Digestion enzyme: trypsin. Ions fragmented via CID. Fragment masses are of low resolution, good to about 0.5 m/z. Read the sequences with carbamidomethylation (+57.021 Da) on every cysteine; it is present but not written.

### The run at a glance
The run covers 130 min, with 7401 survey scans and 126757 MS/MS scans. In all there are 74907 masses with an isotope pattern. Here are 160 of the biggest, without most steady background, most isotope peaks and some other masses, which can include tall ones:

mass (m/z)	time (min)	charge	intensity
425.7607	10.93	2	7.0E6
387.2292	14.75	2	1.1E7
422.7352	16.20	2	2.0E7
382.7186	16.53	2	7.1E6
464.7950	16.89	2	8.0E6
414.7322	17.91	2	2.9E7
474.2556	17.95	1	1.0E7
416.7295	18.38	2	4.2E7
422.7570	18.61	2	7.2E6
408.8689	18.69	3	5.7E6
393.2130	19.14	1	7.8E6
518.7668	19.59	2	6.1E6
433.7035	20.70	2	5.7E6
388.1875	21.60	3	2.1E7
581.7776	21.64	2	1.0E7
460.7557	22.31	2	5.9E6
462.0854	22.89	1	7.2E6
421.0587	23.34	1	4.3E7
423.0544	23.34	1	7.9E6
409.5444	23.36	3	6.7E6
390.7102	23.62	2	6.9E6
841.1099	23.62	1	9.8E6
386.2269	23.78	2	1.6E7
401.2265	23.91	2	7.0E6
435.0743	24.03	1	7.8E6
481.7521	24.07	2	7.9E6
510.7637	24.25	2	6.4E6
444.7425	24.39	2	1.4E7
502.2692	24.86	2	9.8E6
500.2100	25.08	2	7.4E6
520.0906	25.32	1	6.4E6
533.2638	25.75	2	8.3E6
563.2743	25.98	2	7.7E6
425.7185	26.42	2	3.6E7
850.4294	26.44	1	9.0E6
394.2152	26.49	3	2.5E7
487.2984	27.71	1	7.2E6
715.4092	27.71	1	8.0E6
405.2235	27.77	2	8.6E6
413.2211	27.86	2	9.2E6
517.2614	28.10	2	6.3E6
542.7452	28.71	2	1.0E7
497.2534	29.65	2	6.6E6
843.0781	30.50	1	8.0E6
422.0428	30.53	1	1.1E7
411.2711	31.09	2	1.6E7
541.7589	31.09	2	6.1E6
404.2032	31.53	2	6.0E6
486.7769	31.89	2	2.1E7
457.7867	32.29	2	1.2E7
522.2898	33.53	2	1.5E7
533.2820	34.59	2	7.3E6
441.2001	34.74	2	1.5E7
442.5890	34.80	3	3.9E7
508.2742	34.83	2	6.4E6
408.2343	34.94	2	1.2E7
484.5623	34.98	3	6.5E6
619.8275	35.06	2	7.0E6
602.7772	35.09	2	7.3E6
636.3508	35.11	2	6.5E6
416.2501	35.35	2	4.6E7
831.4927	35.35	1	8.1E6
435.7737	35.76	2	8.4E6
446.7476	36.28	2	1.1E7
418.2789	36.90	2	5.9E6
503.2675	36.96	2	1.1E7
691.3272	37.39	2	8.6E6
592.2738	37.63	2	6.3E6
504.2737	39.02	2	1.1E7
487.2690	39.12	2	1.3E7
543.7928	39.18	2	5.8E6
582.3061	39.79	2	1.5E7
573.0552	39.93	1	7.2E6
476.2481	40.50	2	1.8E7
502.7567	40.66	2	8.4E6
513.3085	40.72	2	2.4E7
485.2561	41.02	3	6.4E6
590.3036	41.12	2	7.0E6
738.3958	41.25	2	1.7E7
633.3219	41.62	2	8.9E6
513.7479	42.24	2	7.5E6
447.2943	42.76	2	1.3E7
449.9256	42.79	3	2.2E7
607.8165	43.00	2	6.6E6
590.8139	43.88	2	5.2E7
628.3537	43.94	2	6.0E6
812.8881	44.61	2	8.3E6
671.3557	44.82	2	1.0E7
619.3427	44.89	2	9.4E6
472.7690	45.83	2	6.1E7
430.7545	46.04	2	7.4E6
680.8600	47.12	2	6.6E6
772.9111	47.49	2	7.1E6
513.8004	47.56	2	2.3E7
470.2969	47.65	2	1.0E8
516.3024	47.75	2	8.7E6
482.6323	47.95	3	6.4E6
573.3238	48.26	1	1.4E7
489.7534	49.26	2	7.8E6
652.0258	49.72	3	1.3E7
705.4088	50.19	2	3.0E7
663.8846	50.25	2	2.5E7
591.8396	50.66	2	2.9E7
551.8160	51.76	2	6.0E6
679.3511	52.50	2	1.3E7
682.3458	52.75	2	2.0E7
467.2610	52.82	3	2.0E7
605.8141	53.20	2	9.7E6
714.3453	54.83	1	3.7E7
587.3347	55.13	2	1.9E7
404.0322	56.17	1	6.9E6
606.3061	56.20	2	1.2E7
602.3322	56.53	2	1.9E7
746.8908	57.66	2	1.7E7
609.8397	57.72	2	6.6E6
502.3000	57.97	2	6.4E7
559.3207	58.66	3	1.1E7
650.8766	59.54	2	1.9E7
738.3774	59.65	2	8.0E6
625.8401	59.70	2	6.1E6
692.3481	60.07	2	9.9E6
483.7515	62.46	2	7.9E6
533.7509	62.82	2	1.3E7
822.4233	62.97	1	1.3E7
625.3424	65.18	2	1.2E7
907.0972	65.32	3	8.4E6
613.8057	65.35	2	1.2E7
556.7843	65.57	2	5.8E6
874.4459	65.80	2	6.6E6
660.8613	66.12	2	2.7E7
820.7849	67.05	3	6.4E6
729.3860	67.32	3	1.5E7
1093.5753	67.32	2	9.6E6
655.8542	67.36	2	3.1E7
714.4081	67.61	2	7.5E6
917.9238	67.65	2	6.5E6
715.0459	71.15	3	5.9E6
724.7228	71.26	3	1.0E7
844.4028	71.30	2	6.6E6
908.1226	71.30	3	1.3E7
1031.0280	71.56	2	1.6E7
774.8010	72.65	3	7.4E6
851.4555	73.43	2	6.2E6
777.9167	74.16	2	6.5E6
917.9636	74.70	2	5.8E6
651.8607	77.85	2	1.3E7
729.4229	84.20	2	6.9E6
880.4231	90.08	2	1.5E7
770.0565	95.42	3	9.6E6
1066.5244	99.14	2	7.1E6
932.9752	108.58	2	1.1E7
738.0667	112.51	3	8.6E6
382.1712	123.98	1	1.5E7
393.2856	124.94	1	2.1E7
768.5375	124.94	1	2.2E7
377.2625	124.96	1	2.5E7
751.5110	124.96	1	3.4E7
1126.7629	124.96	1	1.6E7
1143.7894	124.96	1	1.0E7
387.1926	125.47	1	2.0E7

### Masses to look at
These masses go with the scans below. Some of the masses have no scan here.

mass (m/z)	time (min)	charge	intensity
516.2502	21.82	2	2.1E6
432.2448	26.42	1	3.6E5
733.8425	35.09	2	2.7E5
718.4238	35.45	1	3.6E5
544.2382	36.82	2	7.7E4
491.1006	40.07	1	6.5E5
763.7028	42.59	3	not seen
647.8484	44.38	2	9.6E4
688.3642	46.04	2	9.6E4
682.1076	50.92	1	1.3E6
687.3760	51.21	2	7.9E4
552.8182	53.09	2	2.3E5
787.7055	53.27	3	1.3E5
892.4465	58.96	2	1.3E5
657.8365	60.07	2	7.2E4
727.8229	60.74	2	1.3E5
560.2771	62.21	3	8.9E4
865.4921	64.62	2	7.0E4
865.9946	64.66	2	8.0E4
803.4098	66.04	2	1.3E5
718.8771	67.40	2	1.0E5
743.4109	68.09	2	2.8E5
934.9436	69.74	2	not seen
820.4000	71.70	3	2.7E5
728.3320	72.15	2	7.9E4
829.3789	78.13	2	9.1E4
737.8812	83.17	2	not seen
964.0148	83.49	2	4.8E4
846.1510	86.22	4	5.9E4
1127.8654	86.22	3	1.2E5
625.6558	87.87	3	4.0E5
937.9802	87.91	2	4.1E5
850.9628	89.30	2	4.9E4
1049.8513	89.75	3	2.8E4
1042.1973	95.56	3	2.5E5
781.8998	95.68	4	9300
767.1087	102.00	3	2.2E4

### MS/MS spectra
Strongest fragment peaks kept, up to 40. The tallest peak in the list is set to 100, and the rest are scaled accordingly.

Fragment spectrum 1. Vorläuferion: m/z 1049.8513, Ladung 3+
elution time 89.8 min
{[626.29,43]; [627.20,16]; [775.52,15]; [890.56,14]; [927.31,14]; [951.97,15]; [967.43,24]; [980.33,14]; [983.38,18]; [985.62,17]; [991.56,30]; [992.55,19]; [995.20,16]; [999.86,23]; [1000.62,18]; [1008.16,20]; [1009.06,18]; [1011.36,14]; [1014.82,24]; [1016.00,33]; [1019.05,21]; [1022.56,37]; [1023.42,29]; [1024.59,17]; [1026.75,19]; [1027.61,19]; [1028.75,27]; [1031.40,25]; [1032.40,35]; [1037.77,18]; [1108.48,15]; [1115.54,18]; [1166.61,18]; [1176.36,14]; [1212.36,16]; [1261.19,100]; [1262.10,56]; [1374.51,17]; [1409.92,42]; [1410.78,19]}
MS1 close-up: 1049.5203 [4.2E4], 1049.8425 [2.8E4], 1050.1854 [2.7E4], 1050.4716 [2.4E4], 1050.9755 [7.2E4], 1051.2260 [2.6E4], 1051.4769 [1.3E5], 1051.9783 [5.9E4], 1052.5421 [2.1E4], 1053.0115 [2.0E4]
Matched peaks: {"626.29": "y6", "1166.61": "y11", "1261.19": "b23^2", "1374.51": "b25^2", "1409.92": "b26^2", "627.20": "y6+i"}
Best match: GLPAAFHEVEWDLVMVDAPTGWVPEAPGR picked at isotope +1
How sure: 55%
Competing matches: something unlisted (45%)

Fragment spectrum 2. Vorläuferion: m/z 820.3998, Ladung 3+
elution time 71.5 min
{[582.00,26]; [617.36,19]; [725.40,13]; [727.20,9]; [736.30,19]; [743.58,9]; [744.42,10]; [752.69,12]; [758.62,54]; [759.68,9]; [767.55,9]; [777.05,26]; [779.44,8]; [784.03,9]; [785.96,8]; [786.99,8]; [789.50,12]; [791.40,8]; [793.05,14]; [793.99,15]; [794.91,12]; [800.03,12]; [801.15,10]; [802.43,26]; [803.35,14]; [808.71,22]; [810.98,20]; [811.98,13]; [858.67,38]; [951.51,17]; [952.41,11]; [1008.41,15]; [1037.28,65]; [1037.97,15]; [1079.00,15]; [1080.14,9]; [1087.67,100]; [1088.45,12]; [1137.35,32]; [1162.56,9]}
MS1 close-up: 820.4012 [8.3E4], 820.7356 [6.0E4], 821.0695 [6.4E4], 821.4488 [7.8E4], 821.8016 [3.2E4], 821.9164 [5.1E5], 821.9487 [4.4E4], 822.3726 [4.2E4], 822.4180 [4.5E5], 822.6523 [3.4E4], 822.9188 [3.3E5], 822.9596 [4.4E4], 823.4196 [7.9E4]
Matched peaks: {"736.30": "y6", "1162.56": "y10", "582.00": "y10^2", "617.36": "y11^2", "777.05": "y14^2", "858.67": "y15^2", "951.51": "y16^2", "1008.41": "y17^2", "1037.28": "y18^2", "1087.67": "y19^2", "1137.35": "y20^2", "758.62": "y20^3", "744.42": "b7"}
Best match: GEVTGNWYGYVAPDDVPELLHK
How sure: 90%

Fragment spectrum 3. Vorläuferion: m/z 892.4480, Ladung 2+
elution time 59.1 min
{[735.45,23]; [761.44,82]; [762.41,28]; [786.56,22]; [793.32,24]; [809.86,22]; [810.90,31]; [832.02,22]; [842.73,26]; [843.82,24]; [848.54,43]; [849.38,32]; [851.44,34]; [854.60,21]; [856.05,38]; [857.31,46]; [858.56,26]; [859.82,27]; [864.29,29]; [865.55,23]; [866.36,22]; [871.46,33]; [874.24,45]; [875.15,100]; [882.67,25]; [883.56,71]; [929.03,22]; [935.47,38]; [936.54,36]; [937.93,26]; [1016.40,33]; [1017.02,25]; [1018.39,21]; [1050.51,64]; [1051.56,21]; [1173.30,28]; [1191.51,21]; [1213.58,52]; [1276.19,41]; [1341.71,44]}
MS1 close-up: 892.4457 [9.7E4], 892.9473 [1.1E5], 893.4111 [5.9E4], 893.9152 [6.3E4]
Matched peaks: {"761.44": "y7", "848.54": "y8", "935.47": "y9", "1050.51": "y10", "1213.58": "y11", "1341.71": "y12", "735.45": "y13^2", "883.56": "parent-H2O^2", "762.41": "y7+i", "1051.56": "y10+i"}
Best match: ATAAQQYDSSPFLSGLK
How sure: 99%

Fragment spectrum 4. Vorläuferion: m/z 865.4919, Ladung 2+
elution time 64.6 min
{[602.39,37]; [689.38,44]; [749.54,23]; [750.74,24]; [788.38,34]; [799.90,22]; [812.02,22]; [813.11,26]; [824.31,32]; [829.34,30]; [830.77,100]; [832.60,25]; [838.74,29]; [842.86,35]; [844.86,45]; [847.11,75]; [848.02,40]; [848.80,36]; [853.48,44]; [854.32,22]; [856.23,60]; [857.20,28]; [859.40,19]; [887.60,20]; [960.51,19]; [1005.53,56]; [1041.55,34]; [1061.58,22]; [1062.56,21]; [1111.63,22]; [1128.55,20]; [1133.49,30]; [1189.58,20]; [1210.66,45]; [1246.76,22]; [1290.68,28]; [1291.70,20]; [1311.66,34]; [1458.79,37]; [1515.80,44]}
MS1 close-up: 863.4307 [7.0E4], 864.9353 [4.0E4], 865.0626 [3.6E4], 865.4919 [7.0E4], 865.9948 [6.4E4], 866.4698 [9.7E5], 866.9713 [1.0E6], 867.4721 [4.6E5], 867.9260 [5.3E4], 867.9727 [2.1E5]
Matched peaks: {"602.39": "y6", "689.38": "y7", "788.38": "y8", "859.40": "y9", "960.51": "y10", "1061.58": "y11", "1189.58": "y13", "1290.68": "y14", "1041.55": "b11", "1128.55": "b12", "799.90": "y17-H2O^2", "853.48": "b9-H2O", "1111.63": "b12-NH3", "1311.66": "b15-H2O", "856.23": "parent-H2O^2", "854.32": "b9-H2O+i", "1291.70": "y14+i"}
Best match: LNLVTGATTAVSGGSILR
How sure: 90%

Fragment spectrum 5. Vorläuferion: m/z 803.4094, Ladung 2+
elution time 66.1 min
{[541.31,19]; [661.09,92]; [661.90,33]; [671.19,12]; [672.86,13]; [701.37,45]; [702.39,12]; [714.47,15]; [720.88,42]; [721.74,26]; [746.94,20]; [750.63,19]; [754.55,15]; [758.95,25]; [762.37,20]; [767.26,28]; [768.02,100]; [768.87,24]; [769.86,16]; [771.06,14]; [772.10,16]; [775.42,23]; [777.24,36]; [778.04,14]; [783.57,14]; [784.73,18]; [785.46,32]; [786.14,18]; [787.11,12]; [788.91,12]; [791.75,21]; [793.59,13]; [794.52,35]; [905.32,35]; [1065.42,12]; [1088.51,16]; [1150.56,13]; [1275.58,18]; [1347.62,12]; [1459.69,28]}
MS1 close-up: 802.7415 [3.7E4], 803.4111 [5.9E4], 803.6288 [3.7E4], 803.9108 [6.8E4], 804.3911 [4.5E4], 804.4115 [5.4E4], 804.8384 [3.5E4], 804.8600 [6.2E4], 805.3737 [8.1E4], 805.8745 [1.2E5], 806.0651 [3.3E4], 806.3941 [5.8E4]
Matched peaks: {"541.31": "y5", "701.37": "y6", "1088.51": "y10", "905.32": "b9", "1065.42": "b10", "1275.58": "b12", "1459.69": "b14", "794.52": "parent-H2O^2", "702.39": "y6+i"}
Best match: GAFELGCAVCPIAIK
How sure: 90%

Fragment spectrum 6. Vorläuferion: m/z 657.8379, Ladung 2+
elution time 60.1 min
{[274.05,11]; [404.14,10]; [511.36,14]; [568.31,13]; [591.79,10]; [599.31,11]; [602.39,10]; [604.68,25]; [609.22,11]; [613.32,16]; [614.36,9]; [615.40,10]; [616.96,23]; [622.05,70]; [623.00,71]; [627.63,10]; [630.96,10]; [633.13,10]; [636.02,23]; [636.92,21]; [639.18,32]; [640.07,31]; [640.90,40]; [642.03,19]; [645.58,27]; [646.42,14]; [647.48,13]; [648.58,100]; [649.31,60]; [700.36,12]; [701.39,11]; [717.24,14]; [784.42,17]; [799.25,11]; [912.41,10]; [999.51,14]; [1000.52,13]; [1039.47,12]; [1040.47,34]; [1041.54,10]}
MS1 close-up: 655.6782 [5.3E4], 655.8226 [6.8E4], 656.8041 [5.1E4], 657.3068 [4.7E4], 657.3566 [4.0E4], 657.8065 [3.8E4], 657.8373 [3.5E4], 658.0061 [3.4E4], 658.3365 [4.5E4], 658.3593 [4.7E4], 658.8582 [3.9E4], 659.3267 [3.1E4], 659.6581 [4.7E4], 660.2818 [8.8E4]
Matched peaks: {"404.14": "y4", "717.24": "y7", "622.05": "y11^2", "1039.47": "b10", "700.36": "y7-NH3", "648.58": "parent-H2O^2"}
Best match: AYESFLSLGATR
How sure: 90%

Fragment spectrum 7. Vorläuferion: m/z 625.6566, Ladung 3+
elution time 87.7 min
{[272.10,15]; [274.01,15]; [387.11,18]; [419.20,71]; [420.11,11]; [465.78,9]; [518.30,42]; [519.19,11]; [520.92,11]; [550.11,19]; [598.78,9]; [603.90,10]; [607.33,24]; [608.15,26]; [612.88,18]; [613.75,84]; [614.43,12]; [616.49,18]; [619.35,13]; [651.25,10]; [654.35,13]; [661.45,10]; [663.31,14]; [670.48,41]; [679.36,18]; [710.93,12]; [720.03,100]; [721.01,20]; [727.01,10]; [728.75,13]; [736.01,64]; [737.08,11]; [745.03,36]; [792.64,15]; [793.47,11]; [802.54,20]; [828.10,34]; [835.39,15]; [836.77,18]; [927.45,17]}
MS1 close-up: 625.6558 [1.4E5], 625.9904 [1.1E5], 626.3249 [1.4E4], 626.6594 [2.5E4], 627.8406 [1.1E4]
Matched peaks: {"272.10": "y2", "419.20": "y3", "518.30": "y4", "619.35": "y5", "835.39": "y7", "612.88": "y10^2", "663.31": "y11^2", "745.03": "y12^2", "836.77": "y14^2", "274.01": "b3", "387.11": "b4", "550.11": "b5", "651.25": "b6", "927.45": "b8", "520.92": "b9^2", "679.36": "b12^2", "728.75": "b13^2", "802.54": "b14^2", "603.90": "y10-H2O^2", "736.01": "y12-H2O^2", "670.48": "b12-H2O^2", "720.03": "b13-H2O^2", "420.11": "y3+i", "519.19": "y4+i"}
Best match: SDALYTYILDTTVFPR
How sure: 99%

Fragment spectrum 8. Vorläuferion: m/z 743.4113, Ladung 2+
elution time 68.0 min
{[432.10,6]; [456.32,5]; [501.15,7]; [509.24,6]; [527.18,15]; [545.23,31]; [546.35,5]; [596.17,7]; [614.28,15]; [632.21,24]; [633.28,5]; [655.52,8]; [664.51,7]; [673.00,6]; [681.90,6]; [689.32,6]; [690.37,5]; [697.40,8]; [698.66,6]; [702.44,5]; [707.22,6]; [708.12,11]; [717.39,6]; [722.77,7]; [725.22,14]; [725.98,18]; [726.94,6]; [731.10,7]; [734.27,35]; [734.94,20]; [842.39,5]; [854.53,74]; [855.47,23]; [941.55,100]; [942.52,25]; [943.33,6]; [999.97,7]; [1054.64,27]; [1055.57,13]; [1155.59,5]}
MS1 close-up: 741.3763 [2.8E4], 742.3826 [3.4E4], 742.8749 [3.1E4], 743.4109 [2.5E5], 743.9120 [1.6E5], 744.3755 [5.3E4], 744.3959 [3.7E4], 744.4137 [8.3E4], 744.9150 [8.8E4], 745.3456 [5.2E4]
Matched peaks: {"854.53": "y8", "941.55": "y9", "1054.64": "y10", "664.51": "y13^2", "708.12": "y14^2", "432.10": "b5", "632.21": "b7", "842.39": "b9", "1155.59": "b12", "527.18": "b6-H2O", "614.28": "b7-H2O", "545.23": "b6 or y5", "734.27": "parent-H2O^2", "633.28": "b7+i", "855.47": "y8+i", "942.52": "y9+i", "1055.57": "y10+i"}
Best match: ASSDALSPLVDVALK
How sure: 99%

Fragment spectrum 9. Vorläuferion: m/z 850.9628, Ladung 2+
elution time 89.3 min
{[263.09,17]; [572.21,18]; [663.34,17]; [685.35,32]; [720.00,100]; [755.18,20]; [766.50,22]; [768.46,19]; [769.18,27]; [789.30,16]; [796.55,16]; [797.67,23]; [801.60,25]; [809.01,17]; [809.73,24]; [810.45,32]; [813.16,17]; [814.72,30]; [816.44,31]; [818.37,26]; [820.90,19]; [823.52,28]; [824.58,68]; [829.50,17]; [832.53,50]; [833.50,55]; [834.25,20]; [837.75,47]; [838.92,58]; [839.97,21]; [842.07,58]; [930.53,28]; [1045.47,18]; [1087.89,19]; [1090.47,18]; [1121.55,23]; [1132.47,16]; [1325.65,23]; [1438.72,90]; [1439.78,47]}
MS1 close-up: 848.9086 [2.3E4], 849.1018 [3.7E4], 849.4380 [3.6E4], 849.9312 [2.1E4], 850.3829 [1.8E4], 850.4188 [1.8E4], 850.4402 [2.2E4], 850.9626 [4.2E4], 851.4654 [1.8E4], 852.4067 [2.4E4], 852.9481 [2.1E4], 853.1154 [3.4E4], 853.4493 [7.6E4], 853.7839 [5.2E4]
Matched peaks: {"263.09": "y2", "1121.55": "b10", "1325.65": "b12", "663.34": "b12^2", "1438.72": "b13", "720.00": "b13^2", "768.46": "b14^2", "842.07": "parent-H2O^2", "1439.78": "b13+i"}
Best match: RPVLDPCLAVGFLPF
How sure: 45%
Competing matches: something unlisted (55%)

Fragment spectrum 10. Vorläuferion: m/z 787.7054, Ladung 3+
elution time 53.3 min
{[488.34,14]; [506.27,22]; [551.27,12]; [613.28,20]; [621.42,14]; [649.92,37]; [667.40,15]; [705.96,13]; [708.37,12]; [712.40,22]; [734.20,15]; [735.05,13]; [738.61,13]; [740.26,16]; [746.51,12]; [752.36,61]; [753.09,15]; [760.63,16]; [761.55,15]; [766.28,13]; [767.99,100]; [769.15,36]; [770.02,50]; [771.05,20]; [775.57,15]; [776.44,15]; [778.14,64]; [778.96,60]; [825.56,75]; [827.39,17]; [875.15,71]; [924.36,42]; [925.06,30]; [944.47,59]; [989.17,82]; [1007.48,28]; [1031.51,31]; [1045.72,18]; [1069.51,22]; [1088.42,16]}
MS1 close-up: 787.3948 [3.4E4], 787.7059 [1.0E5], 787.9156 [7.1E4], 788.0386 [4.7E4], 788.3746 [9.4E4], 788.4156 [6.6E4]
Matched peaks: {"767.99": "y8", "760.63": "y19^2", "770.02": "b9", "740.26": "b19^2", "825.56": "b22^2", "753.09": "b9-NH3", "769.15": "y8+i", "771.05": "b9+i"}
Best match: NGGGGQANNAKGGGGGAPGGGGQPGQPGK
How sure: 40%
Competing matches: something unlisted (60%)

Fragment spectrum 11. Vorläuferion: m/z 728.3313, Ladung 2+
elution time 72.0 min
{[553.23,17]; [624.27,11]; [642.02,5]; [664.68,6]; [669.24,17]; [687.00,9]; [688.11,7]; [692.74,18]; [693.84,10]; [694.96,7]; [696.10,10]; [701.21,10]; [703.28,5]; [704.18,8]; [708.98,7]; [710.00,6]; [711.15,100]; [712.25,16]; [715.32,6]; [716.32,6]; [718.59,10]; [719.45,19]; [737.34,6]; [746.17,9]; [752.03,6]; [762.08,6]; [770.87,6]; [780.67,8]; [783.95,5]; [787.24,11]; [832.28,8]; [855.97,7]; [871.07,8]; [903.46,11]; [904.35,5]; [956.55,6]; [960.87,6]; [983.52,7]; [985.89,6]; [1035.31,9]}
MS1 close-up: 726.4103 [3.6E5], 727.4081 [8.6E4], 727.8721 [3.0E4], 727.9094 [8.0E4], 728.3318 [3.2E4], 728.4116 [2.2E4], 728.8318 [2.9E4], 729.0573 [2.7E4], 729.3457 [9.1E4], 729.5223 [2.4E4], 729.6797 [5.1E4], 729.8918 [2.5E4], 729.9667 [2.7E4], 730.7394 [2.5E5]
Matched peaks: {"669.24": "y5", "832.28": "y6", "903.46": "y7", "553.23": "b5", "624.27": "b6", "787.24": "b7", "1035.31": "b9", "719.45": "parent-H2O^2", "904.35": "y7+i"}
Best match: [Gln->pyro-Glu]-QQELAAYFTNCK
How sure: 90%

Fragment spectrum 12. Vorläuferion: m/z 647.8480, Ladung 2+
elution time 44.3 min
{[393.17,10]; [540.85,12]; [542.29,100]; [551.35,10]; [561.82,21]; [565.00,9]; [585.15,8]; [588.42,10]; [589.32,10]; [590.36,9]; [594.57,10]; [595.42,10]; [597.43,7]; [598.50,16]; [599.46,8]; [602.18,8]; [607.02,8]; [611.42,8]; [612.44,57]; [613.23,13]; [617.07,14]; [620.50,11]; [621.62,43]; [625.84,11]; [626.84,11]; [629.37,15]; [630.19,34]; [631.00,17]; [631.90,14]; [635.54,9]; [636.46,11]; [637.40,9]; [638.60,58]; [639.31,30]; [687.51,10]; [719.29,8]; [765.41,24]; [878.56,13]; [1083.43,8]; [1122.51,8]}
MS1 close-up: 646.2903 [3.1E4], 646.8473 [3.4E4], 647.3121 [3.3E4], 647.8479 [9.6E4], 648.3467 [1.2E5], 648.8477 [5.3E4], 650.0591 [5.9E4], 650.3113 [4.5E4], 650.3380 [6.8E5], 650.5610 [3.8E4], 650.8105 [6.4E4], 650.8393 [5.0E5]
Matched peaks: {"551.35": "y4", "765.41": "y6", "878.56": "y7", "1122.51": "y9", "561.82": "y9^2", "597.43": "y10^2", "629.37": "b6", "611.42": "b6-H2O", "638.60": "parent-H2O^2"}
Best match: TADEIVDYIKK
How sure: 99%

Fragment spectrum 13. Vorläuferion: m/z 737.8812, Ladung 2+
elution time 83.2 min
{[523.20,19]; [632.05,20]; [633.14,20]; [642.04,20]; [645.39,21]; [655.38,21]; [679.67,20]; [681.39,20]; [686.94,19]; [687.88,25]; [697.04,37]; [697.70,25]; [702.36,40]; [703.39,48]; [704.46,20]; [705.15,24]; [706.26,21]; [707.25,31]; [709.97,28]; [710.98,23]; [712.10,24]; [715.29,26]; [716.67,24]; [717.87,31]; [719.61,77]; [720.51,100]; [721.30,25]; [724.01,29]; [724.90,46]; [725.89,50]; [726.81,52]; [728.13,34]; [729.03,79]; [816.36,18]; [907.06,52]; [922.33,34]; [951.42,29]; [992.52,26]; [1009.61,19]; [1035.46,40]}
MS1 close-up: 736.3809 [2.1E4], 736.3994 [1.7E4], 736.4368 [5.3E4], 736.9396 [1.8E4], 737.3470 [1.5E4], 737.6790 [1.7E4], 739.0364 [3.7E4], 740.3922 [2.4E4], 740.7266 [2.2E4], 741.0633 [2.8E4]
Matched peaks: {"922.33": "y8", "1035.46": "y9", "632.05": "y11^2", "681.39": "y12^2", "729.03": "parent-H2O^2"}
Best match: LVNLLEDIMDGSR
How sure: 55%
Competing matches: something unlisted (45%)

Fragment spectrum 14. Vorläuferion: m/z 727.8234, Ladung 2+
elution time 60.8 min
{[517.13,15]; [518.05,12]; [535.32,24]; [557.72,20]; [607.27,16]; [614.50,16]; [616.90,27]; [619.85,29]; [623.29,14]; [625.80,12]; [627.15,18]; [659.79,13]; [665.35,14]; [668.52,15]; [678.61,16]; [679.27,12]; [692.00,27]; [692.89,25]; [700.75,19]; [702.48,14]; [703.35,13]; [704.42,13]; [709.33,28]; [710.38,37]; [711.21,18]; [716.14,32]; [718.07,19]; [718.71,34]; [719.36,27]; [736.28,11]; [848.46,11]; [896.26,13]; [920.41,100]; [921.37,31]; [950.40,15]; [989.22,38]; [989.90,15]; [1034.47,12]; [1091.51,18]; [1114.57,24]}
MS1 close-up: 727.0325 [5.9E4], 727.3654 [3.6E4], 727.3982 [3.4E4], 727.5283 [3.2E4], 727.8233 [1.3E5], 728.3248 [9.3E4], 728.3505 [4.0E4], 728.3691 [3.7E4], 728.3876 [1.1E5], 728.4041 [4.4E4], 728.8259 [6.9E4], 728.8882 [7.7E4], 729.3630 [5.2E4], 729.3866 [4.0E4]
Matched peaks: {"607.27": "y5", "736.28": "y6", "920.41": "y8", "1034.47": "y9", "1091.51": "y10", "619.85": "y11^2", "535.32": "b5", "848.46": "b8", "517.13": "b5-H2O", "718.71": "parent-H2O^2", "921.37": "y8+i"}
Best match: TDFGNPSEMMGLR
How sure: 99%

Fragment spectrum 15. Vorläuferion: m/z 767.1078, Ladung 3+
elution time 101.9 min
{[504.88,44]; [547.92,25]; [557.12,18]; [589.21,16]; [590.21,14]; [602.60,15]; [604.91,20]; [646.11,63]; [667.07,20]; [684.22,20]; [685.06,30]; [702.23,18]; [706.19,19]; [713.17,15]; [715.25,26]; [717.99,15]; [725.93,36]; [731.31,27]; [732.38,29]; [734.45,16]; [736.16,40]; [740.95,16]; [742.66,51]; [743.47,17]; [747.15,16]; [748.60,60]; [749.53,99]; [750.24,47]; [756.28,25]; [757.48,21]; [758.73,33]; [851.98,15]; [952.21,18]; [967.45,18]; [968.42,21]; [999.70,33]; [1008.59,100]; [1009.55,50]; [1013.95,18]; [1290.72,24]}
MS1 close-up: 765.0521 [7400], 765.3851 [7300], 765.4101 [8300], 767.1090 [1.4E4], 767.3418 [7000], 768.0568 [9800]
Matched peaks: {"1008.59": "y9", "504.88": "y9^2", "557.12": "b5", "967.45": "b9", "589.21": "b11^2", "1290.72": "b12", "646.11": "b12^2", "742.66": "b14^2", "1009.55": "y9+i"}
Best match: WIDAAPAELPILPPLVDILNK picked at isotope +1
How sure: 80%
Competing matches: something unlisted (20%)

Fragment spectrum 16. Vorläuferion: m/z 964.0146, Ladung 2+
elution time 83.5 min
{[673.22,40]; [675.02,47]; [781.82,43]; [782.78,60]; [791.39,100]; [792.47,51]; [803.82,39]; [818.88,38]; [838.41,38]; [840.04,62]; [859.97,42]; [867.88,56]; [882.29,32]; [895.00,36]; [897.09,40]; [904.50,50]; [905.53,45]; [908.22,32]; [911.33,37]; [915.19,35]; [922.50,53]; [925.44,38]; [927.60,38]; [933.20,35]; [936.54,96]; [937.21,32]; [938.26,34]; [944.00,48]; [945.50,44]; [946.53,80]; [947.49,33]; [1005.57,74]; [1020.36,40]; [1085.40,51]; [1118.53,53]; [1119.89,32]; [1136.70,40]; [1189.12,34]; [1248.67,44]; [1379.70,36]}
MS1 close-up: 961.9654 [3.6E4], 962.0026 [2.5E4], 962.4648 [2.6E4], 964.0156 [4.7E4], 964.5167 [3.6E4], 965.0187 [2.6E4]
Matched peaks: {"791.39": "y7", "904.50": "y8", "1005.57": "y9", "1248.67": "y12", "1379.70": "y13", "922.50": "b9", "792.47": "y7+i"}
Best match: YASLIMSGVTLPELGFTK
How sure: 90%

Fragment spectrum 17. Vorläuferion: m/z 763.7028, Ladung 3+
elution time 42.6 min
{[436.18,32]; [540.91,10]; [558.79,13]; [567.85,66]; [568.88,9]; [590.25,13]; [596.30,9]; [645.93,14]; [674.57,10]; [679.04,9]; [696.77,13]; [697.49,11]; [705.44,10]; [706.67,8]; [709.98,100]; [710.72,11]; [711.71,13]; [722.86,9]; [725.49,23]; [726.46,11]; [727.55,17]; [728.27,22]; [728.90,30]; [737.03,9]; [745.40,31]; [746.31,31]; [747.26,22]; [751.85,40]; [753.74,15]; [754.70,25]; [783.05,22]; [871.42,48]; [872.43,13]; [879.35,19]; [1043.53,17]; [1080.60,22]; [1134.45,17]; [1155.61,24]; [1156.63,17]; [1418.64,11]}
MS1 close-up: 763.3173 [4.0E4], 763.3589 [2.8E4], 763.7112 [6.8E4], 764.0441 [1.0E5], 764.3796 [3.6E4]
Matched peaks: {"436.18": "y4", "590.25": "y6", "705.44": "y7", "879.35": "y9", "1134.45": "y12", "567.85": "y12^2", "783.05": "y16^2", "596.30": "b5", "725.49": "b6", "1155.61": "b10", "558.79": "y12-H2O^2", "726.46": "b6+i", "1156.63": "b10+i"}
Best match: LLQQLESQSQPSASSDGPSSSR
How sure: 90%

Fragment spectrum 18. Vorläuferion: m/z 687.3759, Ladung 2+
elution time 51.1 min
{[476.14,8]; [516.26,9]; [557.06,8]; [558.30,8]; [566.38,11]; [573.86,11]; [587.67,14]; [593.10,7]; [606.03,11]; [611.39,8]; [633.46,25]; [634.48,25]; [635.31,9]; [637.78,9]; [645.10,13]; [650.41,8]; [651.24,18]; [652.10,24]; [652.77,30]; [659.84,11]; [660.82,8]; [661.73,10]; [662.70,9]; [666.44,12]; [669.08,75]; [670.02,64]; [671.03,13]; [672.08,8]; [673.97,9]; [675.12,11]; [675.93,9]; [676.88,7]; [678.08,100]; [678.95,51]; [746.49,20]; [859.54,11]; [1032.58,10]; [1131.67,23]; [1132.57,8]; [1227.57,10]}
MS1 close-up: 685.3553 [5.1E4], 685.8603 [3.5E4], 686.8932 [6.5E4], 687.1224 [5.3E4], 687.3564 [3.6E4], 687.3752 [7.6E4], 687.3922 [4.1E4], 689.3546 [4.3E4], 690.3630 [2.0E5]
Matched peaks: {"633.46": "y5", "746.49": "y6", "859.54": "y7", "1131.67": "y10", "566.38": "y10^2", "1227.57": "b11", "611.39": "b6-NH3", "678.08": "parent-H2O^2", "1132.57": "y10+i"}
Best match: IESGQLIQCVVK
How sure: 90%

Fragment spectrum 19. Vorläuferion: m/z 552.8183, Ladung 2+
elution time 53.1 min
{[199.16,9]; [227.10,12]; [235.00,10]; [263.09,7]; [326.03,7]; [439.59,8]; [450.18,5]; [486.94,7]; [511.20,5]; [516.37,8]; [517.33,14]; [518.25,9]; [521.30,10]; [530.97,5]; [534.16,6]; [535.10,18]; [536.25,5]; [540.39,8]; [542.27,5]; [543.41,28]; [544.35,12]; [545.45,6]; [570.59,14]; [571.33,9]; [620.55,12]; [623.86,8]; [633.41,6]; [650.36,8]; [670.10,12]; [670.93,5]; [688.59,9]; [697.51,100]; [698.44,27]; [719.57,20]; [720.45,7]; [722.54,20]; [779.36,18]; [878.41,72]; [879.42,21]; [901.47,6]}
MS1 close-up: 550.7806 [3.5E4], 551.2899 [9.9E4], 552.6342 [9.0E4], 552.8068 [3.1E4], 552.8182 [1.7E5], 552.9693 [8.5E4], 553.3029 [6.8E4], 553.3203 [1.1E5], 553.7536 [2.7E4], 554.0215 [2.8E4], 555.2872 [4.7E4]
Matched peaks: {"450.18": "y4", "521.30": "y5", "650.36": "y6", "779.36": "y7", "878.41": "y8", "227.10": "b2", "901.47": "b8", "633.41": "y6-NH3", "199.16": "a2", "879.42": "y8+i"}
Best match: LIVEEAFVGK
How sure: 98%

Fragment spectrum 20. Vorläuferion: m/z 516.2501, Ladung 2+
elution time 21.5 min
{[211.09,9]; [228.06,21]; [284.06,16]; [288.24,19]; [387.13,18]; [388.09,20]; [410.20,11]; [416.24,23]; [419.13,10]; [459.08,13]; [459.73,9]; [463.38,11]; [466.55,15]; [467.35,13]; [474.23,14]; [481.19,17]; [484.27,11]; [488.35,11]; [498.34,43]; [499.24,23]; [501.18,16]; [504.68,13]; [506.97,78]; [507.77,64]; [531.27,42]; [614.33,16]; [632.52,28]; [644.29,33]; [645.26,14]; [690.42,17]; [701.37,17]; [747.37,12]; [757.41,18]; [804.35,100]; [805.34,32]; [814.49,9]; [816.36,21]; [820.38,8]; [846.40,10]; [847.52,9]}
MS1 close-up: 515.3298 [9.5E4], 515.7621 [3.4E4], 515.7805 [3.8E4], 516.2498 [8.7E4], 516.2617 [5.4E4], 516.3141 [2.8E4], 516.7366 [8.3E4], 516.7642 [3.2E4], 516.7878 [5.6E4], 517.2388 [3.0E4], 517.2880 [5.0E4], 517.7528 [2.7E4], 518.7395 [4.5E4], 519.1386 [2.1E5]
Matched peaks: {"387.13": "y3", "474.23": "y4", "531.27": "y5", "644.29": "y6", "804.35": "y7", "228.06": "b2", "388.09": "b3", "501.18": "b4", "211.09": "b2-NH3", "484.27": "b4-NH3", "506.97": "parent-H2O^2", "805.34": "y7+i"}
Best match: VQCLGSPDR
How sure: 99%

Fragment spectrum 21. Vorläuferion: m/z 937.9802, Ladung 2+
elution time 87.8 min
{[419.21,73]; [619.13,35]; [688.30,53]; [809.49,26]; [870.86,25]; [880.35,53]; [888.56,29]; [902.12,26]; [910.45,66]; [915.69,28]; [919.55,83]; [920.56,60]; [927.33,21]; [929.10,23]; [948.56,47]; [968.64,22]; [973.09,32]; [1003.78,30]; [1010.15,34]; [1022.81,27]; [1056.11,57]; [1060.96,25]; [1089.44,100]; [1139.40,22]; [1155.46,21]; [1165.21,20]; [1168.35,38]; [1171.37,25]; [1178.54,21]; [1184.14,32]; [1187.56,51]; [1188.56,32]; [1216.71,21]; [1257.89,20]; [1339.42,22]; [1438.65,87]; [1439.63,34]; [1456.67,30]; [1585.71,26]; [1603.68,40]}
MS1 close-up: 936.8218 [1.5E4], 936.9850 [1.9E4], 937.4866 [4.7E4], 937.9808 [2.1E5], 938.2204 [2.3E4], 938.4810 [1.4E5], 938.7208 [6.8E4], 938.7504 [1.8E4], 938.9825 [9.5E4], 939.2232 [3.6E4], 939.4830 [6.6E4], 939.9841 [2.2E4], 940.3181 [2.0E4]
Same neutral mass as scan 7, in a different charge state and at about the same time. Shared peaks include that scan's b8, y3 and y5.
Matched peaks: {"419.21": "y3", "619.13": "y5", "948.56": "y8", "927.33": "b8", "1155.46": "b10", "1456.67": "b13", "1603.68": "b14", "1339.42": "b12-H2O", "1438.65": "b13-H2O", "1585.71": "b14-H2O", "929.10": "parent-H2O^2", "1439.63": "b13-H2O+i"}
Best match: SDALYTYILDTTVFPR
How sure: 90%

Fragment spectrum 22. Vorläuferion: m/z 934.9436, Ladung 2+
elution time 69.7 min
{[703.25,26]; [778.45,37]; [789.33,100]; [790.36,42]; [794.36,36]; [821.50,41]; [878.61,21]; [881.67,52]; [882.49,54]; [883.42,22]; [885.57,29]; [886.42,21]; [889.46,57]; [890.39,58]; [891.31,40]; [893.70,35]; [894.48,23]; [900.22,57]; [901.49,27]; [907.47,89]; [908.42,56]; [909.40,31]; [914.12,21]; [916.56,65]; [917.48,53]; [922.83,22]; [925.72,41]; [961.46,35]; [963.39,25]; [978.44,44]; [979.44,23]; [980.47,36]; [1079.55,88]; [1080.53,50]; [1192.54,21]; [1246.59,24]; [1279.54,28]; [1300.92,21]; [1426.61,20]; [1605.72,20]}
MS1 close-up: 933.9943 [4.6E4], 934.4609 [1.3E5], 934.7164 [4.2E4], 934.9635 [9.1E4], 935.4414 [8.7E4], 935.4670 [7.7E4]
Matched peaks: {"703.25": "y6", "889.46": "y7", "1192.54": "y10", "1279.54": "y11", "1426.61": "y12", "821.50": "y14^2", "980.47": "b9", "963.39": "b9-NH3", "925.72": "parent-H2O^2"}
Best match: NLSQFSGFVWTDNPEK
How sure: 90%

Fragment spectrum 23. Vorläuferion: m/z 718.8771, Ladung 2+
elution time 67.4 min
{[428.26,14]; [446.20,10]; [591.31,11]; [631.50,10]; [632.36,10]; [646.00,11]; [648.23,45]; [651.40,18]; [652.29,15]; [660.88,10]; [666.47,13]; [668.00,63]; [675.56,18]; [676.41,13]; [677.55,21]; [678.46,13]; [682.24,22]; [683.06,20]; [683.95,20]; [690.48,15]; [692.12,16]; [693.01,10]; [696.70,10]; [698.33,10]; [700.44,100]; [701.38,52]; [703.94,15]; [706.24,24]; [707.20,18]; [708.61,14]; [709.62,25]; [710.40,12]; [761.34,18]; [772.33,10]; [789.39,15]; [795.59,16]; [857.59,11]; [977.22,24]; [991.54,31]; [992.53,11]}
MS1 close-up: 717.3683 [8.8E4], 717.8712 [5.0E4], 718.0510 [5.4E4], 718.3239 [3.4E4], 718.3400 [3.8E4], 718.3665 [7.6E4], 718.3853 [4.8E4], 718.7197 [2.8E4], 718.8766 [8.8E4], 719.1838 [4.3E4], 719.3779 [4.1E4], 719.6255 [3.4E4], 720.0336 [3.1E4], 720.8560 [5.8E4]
Matched peaks: {"591.31": "y5", "648.23": "y6", "761.34": "y7", "991.54": "y9", "446.20": "b4", "789.39": "b7", "428.26": "b4-H2O", "772.33": "b7-NH3", "992.53": "y9+i"}
Best match: TNMVMVLGEITTK
How sure: 90%

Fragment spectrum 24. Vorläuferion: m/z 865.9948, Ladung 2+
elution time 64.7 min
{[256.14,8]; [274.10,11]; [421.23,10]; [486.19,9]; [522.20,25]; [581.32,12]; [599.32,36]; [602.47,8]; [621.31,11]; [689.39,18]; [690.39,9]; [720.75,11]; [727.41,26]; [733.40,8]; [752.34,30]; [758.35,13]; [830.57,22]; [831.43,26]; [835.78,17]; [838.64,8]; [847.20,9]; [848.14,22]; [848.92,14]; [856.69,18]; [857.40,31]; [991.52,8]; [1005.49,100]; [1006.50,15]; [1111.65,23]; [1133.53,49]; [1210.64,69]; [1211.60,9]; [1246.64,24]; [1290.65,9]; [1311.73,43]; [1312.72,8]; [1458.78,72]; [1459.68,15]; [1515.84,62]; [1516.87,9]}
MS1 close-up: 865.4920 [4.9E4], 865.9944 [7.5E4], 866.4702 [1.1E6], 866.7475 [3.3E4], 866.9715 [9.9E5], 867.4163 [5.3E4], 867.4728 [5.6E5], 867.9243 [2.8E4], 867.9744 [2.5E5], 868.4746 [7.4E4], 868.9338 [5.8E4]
Matched peaks: {"602.47": "y6", "689.39": "y7", "1290.65": "y14", "421.23": "y9-H2O^2", "581.32": "b6-NH3", "752.34": "b8-H2O", "1111.65": "b12-NH3", "1311.73": "b15-H2O", "856.69": "parent-H2O^2", "857.40": "parent-NH3^2", "690.39": "y7+i"}
Best match: LNLVTGATTAVSGGSILR picked at isotope +1
How sure: 55%
Competing matches: something unlisted (45%)

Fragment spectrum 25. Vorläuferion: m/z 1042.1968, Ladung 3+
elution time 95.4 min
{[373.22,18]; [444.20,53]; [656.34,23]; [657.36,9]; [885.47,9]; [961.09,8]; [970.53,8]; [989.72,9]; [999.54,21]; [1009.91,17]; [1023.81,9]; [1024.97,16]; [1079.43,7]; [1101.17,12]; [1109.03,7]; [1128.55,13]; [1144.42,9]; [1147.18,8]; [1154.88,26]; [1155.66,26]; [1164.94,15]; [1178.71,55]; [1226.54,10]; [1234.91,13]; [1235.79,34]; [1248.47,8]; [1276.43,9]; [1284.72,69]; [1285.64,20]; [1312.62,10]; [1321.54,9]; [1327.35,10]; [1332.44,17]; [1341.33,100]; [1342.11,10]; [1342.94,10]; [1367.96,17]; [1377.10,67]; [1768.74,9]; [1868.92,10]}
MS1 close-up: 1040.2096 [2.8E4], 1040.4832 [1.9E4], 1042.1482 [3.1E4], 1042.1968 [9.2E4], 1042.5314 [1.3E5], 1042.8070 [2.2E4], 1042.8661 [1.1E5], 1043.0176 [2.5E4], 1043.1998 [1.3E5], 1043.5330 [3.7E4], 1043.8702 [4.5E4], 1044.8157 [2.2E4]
Matched peaks: {"373.22": "y3", "444.20": "y4", "656.34": "y6", "1128.55": "y10", "1023.81": "y18^2", "1144.42": "y20^2", "1079.43": "b10", "1768.74": "b16", "1178.71": "b21^2", "1234.91": "b22^2", "1284.72": "b23^2", "1341.33": "b24^2", "1377.10": "b25^2", "1332.44": "b24-H2O^2", "1367.96": "b25-H2O^2", "1226.54": "b22-H2O^2 or b22-NH3^2", "657.36": "y6+i"}
Best match: TATFCSGILQQLDYGLVECQALVLAPTR
How sure: 90%

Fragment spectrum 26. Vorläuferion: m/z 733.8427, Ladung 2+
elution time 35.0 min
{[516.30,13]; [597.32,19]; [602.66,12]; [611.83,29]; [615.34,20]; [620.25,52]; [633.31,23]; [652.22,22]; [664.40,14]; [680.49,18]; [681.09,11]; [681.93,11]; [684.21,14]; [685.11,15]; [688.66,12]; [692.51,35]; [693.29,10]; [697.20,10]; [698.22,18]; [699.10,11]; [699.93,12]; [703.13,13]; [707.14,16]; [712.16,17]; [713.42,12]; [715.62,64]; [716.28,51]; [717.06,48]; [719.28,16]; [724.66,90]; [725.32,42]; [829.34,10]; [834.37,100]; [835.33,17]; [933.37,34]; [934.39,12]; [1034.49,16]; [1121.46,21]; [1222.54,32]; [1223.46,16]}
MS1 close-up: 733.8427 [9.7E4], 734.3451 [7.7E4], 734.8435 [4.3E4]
Matched peaks: {"620.25": "y5", "719.28": "y6", "834.37": "y7", "933.37": "y8", "1034.49": "y9", "1121.46": "y10", "1222.54": "y11", "611.83": "y11^2", "633.31": "b6", "516.30": "b5-H2O", "615.34": "b6-H2O", "829.34": "b8-H2O", "724.66": "parent-H2O^2", "835.33": "y7+i", "934.39": "y8+i", "1223.46": "y11+i"}
Best match: IMTSTVDVNDESR
How sure: 99%

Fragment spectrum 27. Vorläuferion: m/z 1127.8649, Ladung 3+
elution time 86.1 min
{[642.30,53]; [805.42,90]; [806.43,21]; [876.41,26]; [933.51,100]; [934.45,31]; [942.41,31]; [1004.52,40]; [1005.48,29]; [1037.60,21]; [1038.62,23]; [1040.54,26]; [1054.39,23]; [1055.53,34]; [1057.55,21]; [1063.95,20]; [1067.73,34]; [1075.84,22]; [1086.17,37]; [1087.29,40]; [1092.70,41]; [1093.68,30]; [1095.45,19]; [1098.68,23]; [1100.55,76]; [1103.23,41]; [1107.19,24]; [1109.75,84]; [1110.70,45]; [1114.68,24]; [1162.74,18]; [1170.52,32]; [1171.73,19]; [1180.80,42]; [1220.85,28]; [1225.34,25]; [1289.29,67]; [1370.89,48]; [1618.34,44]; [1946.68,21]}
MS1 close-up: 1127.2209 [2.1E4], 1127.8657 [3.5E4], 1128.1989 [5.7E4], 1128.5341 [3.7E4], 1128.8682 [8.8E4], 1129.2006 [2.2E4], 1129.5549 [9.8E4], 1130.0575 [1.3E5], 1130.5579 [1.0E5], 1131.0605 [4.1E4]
Matched peaks: {"642.30": "y6", "805.42": "y7", "876.41": "y8", "933.51": "y9", "1004.52": "y10", "1162.74": "y12", "1220.85": "y24^2", "942.41": "b10", "1055.53": "b11", "1170.52": "b12", "1225.34": "b25^2", "1289.29": "b27^2", "1370.89": "b28^2", "1618.34": "b33^2", "1057.55": "y11-H2O", "806.43": "y7+i", "934.45": "y9+i", "1005.48": "y10+i"}
Best match: AEATDVANAVLDGTDCVMLSGESAAGAYPEVAVK
How sure: 90%

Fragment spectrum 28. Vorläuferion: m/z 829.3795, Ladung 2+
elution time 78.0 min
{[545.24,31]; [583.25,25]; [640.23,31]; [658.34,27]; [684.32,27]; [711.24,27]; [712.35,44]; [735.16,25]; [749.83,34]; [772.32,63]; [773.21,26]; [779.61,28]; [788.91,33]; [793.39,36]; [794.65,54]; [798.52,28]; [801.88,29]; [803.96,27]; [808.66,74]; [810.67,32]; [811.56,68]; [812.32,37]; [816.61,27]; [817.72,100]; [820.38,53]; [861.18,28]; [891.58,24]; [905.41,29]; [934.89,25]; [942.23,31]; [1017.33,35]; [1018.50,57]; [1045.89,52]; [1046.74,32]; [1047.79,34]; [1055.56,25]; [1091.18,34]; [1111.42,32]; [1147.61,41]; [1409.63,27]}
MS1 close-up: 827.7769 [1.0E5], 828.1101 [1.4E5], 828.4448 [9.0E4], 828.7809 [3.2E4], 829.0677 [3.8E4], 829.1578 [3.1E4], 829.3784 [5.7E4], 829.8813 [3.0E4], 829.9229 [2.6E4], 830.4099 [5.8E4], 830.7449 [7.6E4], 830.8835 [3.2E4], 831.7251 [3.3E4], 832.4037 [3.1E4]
Matched peaks: {"545.24": "y5", "658.34": "y6", "772.32": "y7", "1018.50": "y9", "1147.61": "y10", "1409.63": "y12", "640.23": "b5", "820.38": "parent-H2O^2", "773.21": "y7+i"}
Best match: TFDFEDMNLDAALR
How sure: 90%

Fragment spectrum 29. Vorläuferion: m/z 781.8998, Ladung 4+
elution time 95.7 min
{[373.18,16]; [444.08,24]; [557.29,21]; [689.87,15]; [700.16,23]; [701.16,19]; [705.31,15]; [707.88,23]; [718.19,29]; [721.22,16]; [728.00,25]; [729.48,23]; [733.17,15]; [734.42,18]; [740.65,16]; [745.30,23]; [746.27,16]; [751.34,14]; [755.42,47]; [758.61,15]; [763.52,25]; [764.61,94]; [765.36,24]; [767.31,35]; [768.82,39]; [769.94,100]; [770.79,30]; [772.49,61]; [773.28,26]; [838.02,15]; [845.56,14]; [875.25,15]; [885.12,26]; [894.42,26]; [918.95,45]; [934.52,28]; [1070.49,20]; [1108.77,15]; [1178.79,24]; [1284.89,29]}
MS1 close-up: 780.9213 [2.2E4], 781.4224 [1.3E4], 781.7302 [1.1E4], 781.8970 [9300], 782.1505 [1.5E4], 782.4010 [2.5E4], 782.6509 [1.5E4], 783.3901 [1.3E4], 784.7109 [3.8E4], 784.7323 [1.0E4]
Same neutral mass as scan 25, at another charge and at about the same time. Shared peaks include scan 25's b21^2, b23^2, y3 and y4.
Matched peaks: {"373.18": "y3", "444.08": "y4", "557.29": "y5", "845.56": "y15^2", "885.12": "b16^2", "934.52": "b17^2", "1178.79": "b21^2", "1284.89": "b23^2"}
Best match: TATFCSGILQQLDYGLVECQALVLAPTR
How sure: 90%

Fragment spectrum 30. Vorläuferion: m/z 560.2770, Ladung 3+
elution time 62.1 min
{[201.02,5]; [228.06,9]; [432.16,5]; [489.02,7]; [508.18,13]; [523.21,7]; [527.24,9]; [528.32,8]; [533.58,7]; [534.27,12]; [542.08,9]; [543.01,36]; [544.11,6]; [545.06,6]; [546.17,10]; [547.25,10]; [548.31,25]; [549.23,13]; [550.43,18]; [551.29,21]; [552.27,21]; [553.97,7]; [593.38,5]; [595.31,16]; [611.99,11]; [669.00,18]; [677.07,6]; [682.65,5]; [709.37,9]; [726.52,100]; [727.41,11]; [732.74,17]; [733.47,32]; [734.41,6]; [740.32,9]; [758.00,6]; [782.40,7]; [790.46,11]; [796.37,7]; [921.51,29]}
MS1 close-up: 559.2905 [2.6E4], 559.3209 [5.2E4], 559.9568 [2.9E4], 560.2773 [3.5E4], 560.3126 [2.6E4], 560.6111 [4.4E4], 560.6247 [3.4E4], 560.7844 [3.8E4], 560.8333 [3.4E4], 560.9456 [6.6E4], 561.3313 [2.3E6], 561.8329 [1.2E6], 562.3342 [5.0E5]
Matched peaks: {"508.18": "y3", "595.31": "y4", "669.00": "y10^2", "726.52": "y11^2", "790.46": "y12^2", "527.24": "y12^3", "228.06": "b2", "543.01": "b9^2", "709.37": "b6-H2O"}
Best match: VQDIRDDELSWFR
How sure: 99%

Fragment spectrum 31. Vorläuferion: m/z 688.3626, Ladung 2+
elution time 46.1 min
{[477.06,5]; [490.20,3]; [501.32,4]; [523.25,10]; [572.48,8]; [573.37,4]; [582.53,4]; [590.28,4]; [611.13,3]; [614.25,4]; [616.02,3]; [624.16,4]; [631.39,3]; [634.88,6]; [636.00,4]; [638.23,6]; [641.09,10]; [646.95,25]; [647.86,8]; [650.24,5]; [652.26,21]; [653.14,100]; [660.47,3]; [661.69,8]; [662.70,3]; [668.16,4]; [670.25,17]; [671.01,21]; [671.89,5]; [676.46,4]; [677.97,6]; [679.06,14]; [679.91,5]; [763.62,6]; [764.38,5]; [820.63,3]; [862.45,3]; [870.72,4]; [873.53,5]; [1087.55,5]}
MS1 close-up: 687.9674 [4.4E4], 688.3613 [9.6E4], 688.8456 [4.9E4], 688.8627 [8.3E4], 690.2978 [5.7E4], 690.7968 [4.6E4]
Matched peaks: {"501.32": "y5", "614.25": "y6", "873.53": "y9", "523.25": "y11^2", "590.28": "b7", "1087.55": "b12", "679.06": "parent-H2O^2"}
Best match: DAGSTASTAILVGGR
How sure: 70%
Competing matches: something unlisted (30%)

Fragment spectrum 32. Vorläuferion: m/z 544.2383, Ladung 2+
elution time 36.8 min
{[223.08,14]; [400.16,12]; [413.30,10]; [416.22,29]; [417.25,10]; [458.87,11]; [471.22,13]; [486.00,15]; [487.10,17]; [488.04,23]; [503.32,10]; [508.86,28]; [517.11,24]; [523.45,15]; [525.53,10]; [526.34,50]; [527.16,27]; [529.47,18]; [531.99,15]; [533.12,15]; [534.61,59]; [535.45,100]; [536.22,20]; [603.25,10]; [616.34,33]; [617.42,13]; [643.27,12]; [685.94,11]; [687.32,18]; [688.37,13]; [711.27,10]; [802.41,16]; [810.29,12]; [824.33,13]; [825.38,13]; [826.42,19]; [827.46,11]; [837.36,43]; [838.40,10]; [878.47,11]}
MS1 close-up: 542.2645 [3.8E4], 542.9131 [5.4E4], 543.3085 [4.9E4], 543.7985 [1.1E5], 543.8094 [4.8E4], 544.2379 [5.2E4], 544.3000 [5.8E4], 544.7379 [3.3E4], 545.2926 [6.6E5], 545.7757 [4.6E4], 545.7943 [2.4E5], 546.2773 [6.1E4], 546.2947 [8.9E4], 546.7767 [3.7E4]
Matched peaks: {"603.25": "y5", "837.36": "y7", "471.22": "y4-NH3", "223.08": "a2", "535.45": "parent-H2O^2", "838.40": "y7+i"}
Best match: SYSFDPSER
How sure: 65%
Competing matches: something unlisted (35%)

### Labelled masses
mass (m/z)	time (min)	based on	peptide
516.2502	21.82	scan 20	VQCLGSPDR
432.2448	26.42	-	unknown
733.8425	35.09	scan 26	IMTSTVDVNDESR
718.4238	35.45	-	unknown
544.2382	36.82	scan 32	SYSFDPSER (uncertain)
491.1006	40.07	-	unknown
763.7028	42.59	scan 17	LLQQLESQSQPSASSDGPSSSR
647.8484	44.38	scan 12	TADEIVDYIKK
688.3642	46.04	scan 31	DAGSTASTAILVGGR (uncertain)
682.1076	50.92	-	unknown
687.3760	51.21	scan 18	IESGQLIQCVVK
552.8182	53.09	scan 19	LIVEEAFVGK
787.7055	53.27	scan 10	NGGGGQANNAKGGGGGAPGGGGQPGQPGK (only a guess)
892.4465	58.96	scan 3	ATAAQQYDSSPFLSGLK
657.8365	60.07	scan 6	AYESFLSLGATR
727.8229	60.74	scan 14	TDFGNPSEMMGLR
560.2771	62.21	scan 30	VQDIRDDELSWFR
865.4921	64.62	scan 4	LNLVTGATTAVSGGSILR
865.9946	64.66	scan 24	LNLVTGATTAVSGGSILR picked at isotope +1 (uncertain)
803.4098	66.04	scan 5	GAFELGCAVCPIAIK
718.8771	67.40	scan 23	TNMVMVLGEITTK
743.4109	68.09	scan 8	ASSDALSPLVDVALK
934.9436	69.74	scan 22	NLSQFSGFVWTDNPEK
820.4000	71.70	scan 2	GEVTGNWYGYVAPDDVPELLHK
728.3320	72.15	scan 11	[Gln->pyro-Glu]-QQELAAYFTNCK
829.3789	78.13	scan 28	TFDFEDMNLDAALR
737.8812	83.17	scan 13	LVNLLEDIMDGSR (uncertain)
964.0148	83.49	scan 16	YASLIMSGVTLPELGFTK
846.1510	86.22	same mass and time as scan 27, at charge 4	AEATDVANAVLDGTDCVMLSGESAAGAYPEVAVK
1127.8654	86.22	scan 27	AEATDVANAVLDGTDCVMLSGESAAGAYPEVAVK
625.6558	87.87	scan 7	SDALYTYILDTTVFPR
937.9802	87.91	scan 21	SDALYTYILDTTVFPR
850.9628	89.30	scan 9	RPVLDPCLAVGFLPF (only a guess)
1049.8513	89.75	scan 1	GLPAAFHEVEWDLVMVDAPTGWVPEAPGR picked at isotope +1 (uncertain)
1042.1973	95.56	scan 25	TATFCSGILQQLDYGLVECQALVLAPTR
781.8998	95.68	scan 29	TATFCSGILQQLDYGLVECQALVLAPTR
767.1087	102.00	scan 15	WIDAAPAELPILPPLVDILNK picked at isotope +1 (uncertain)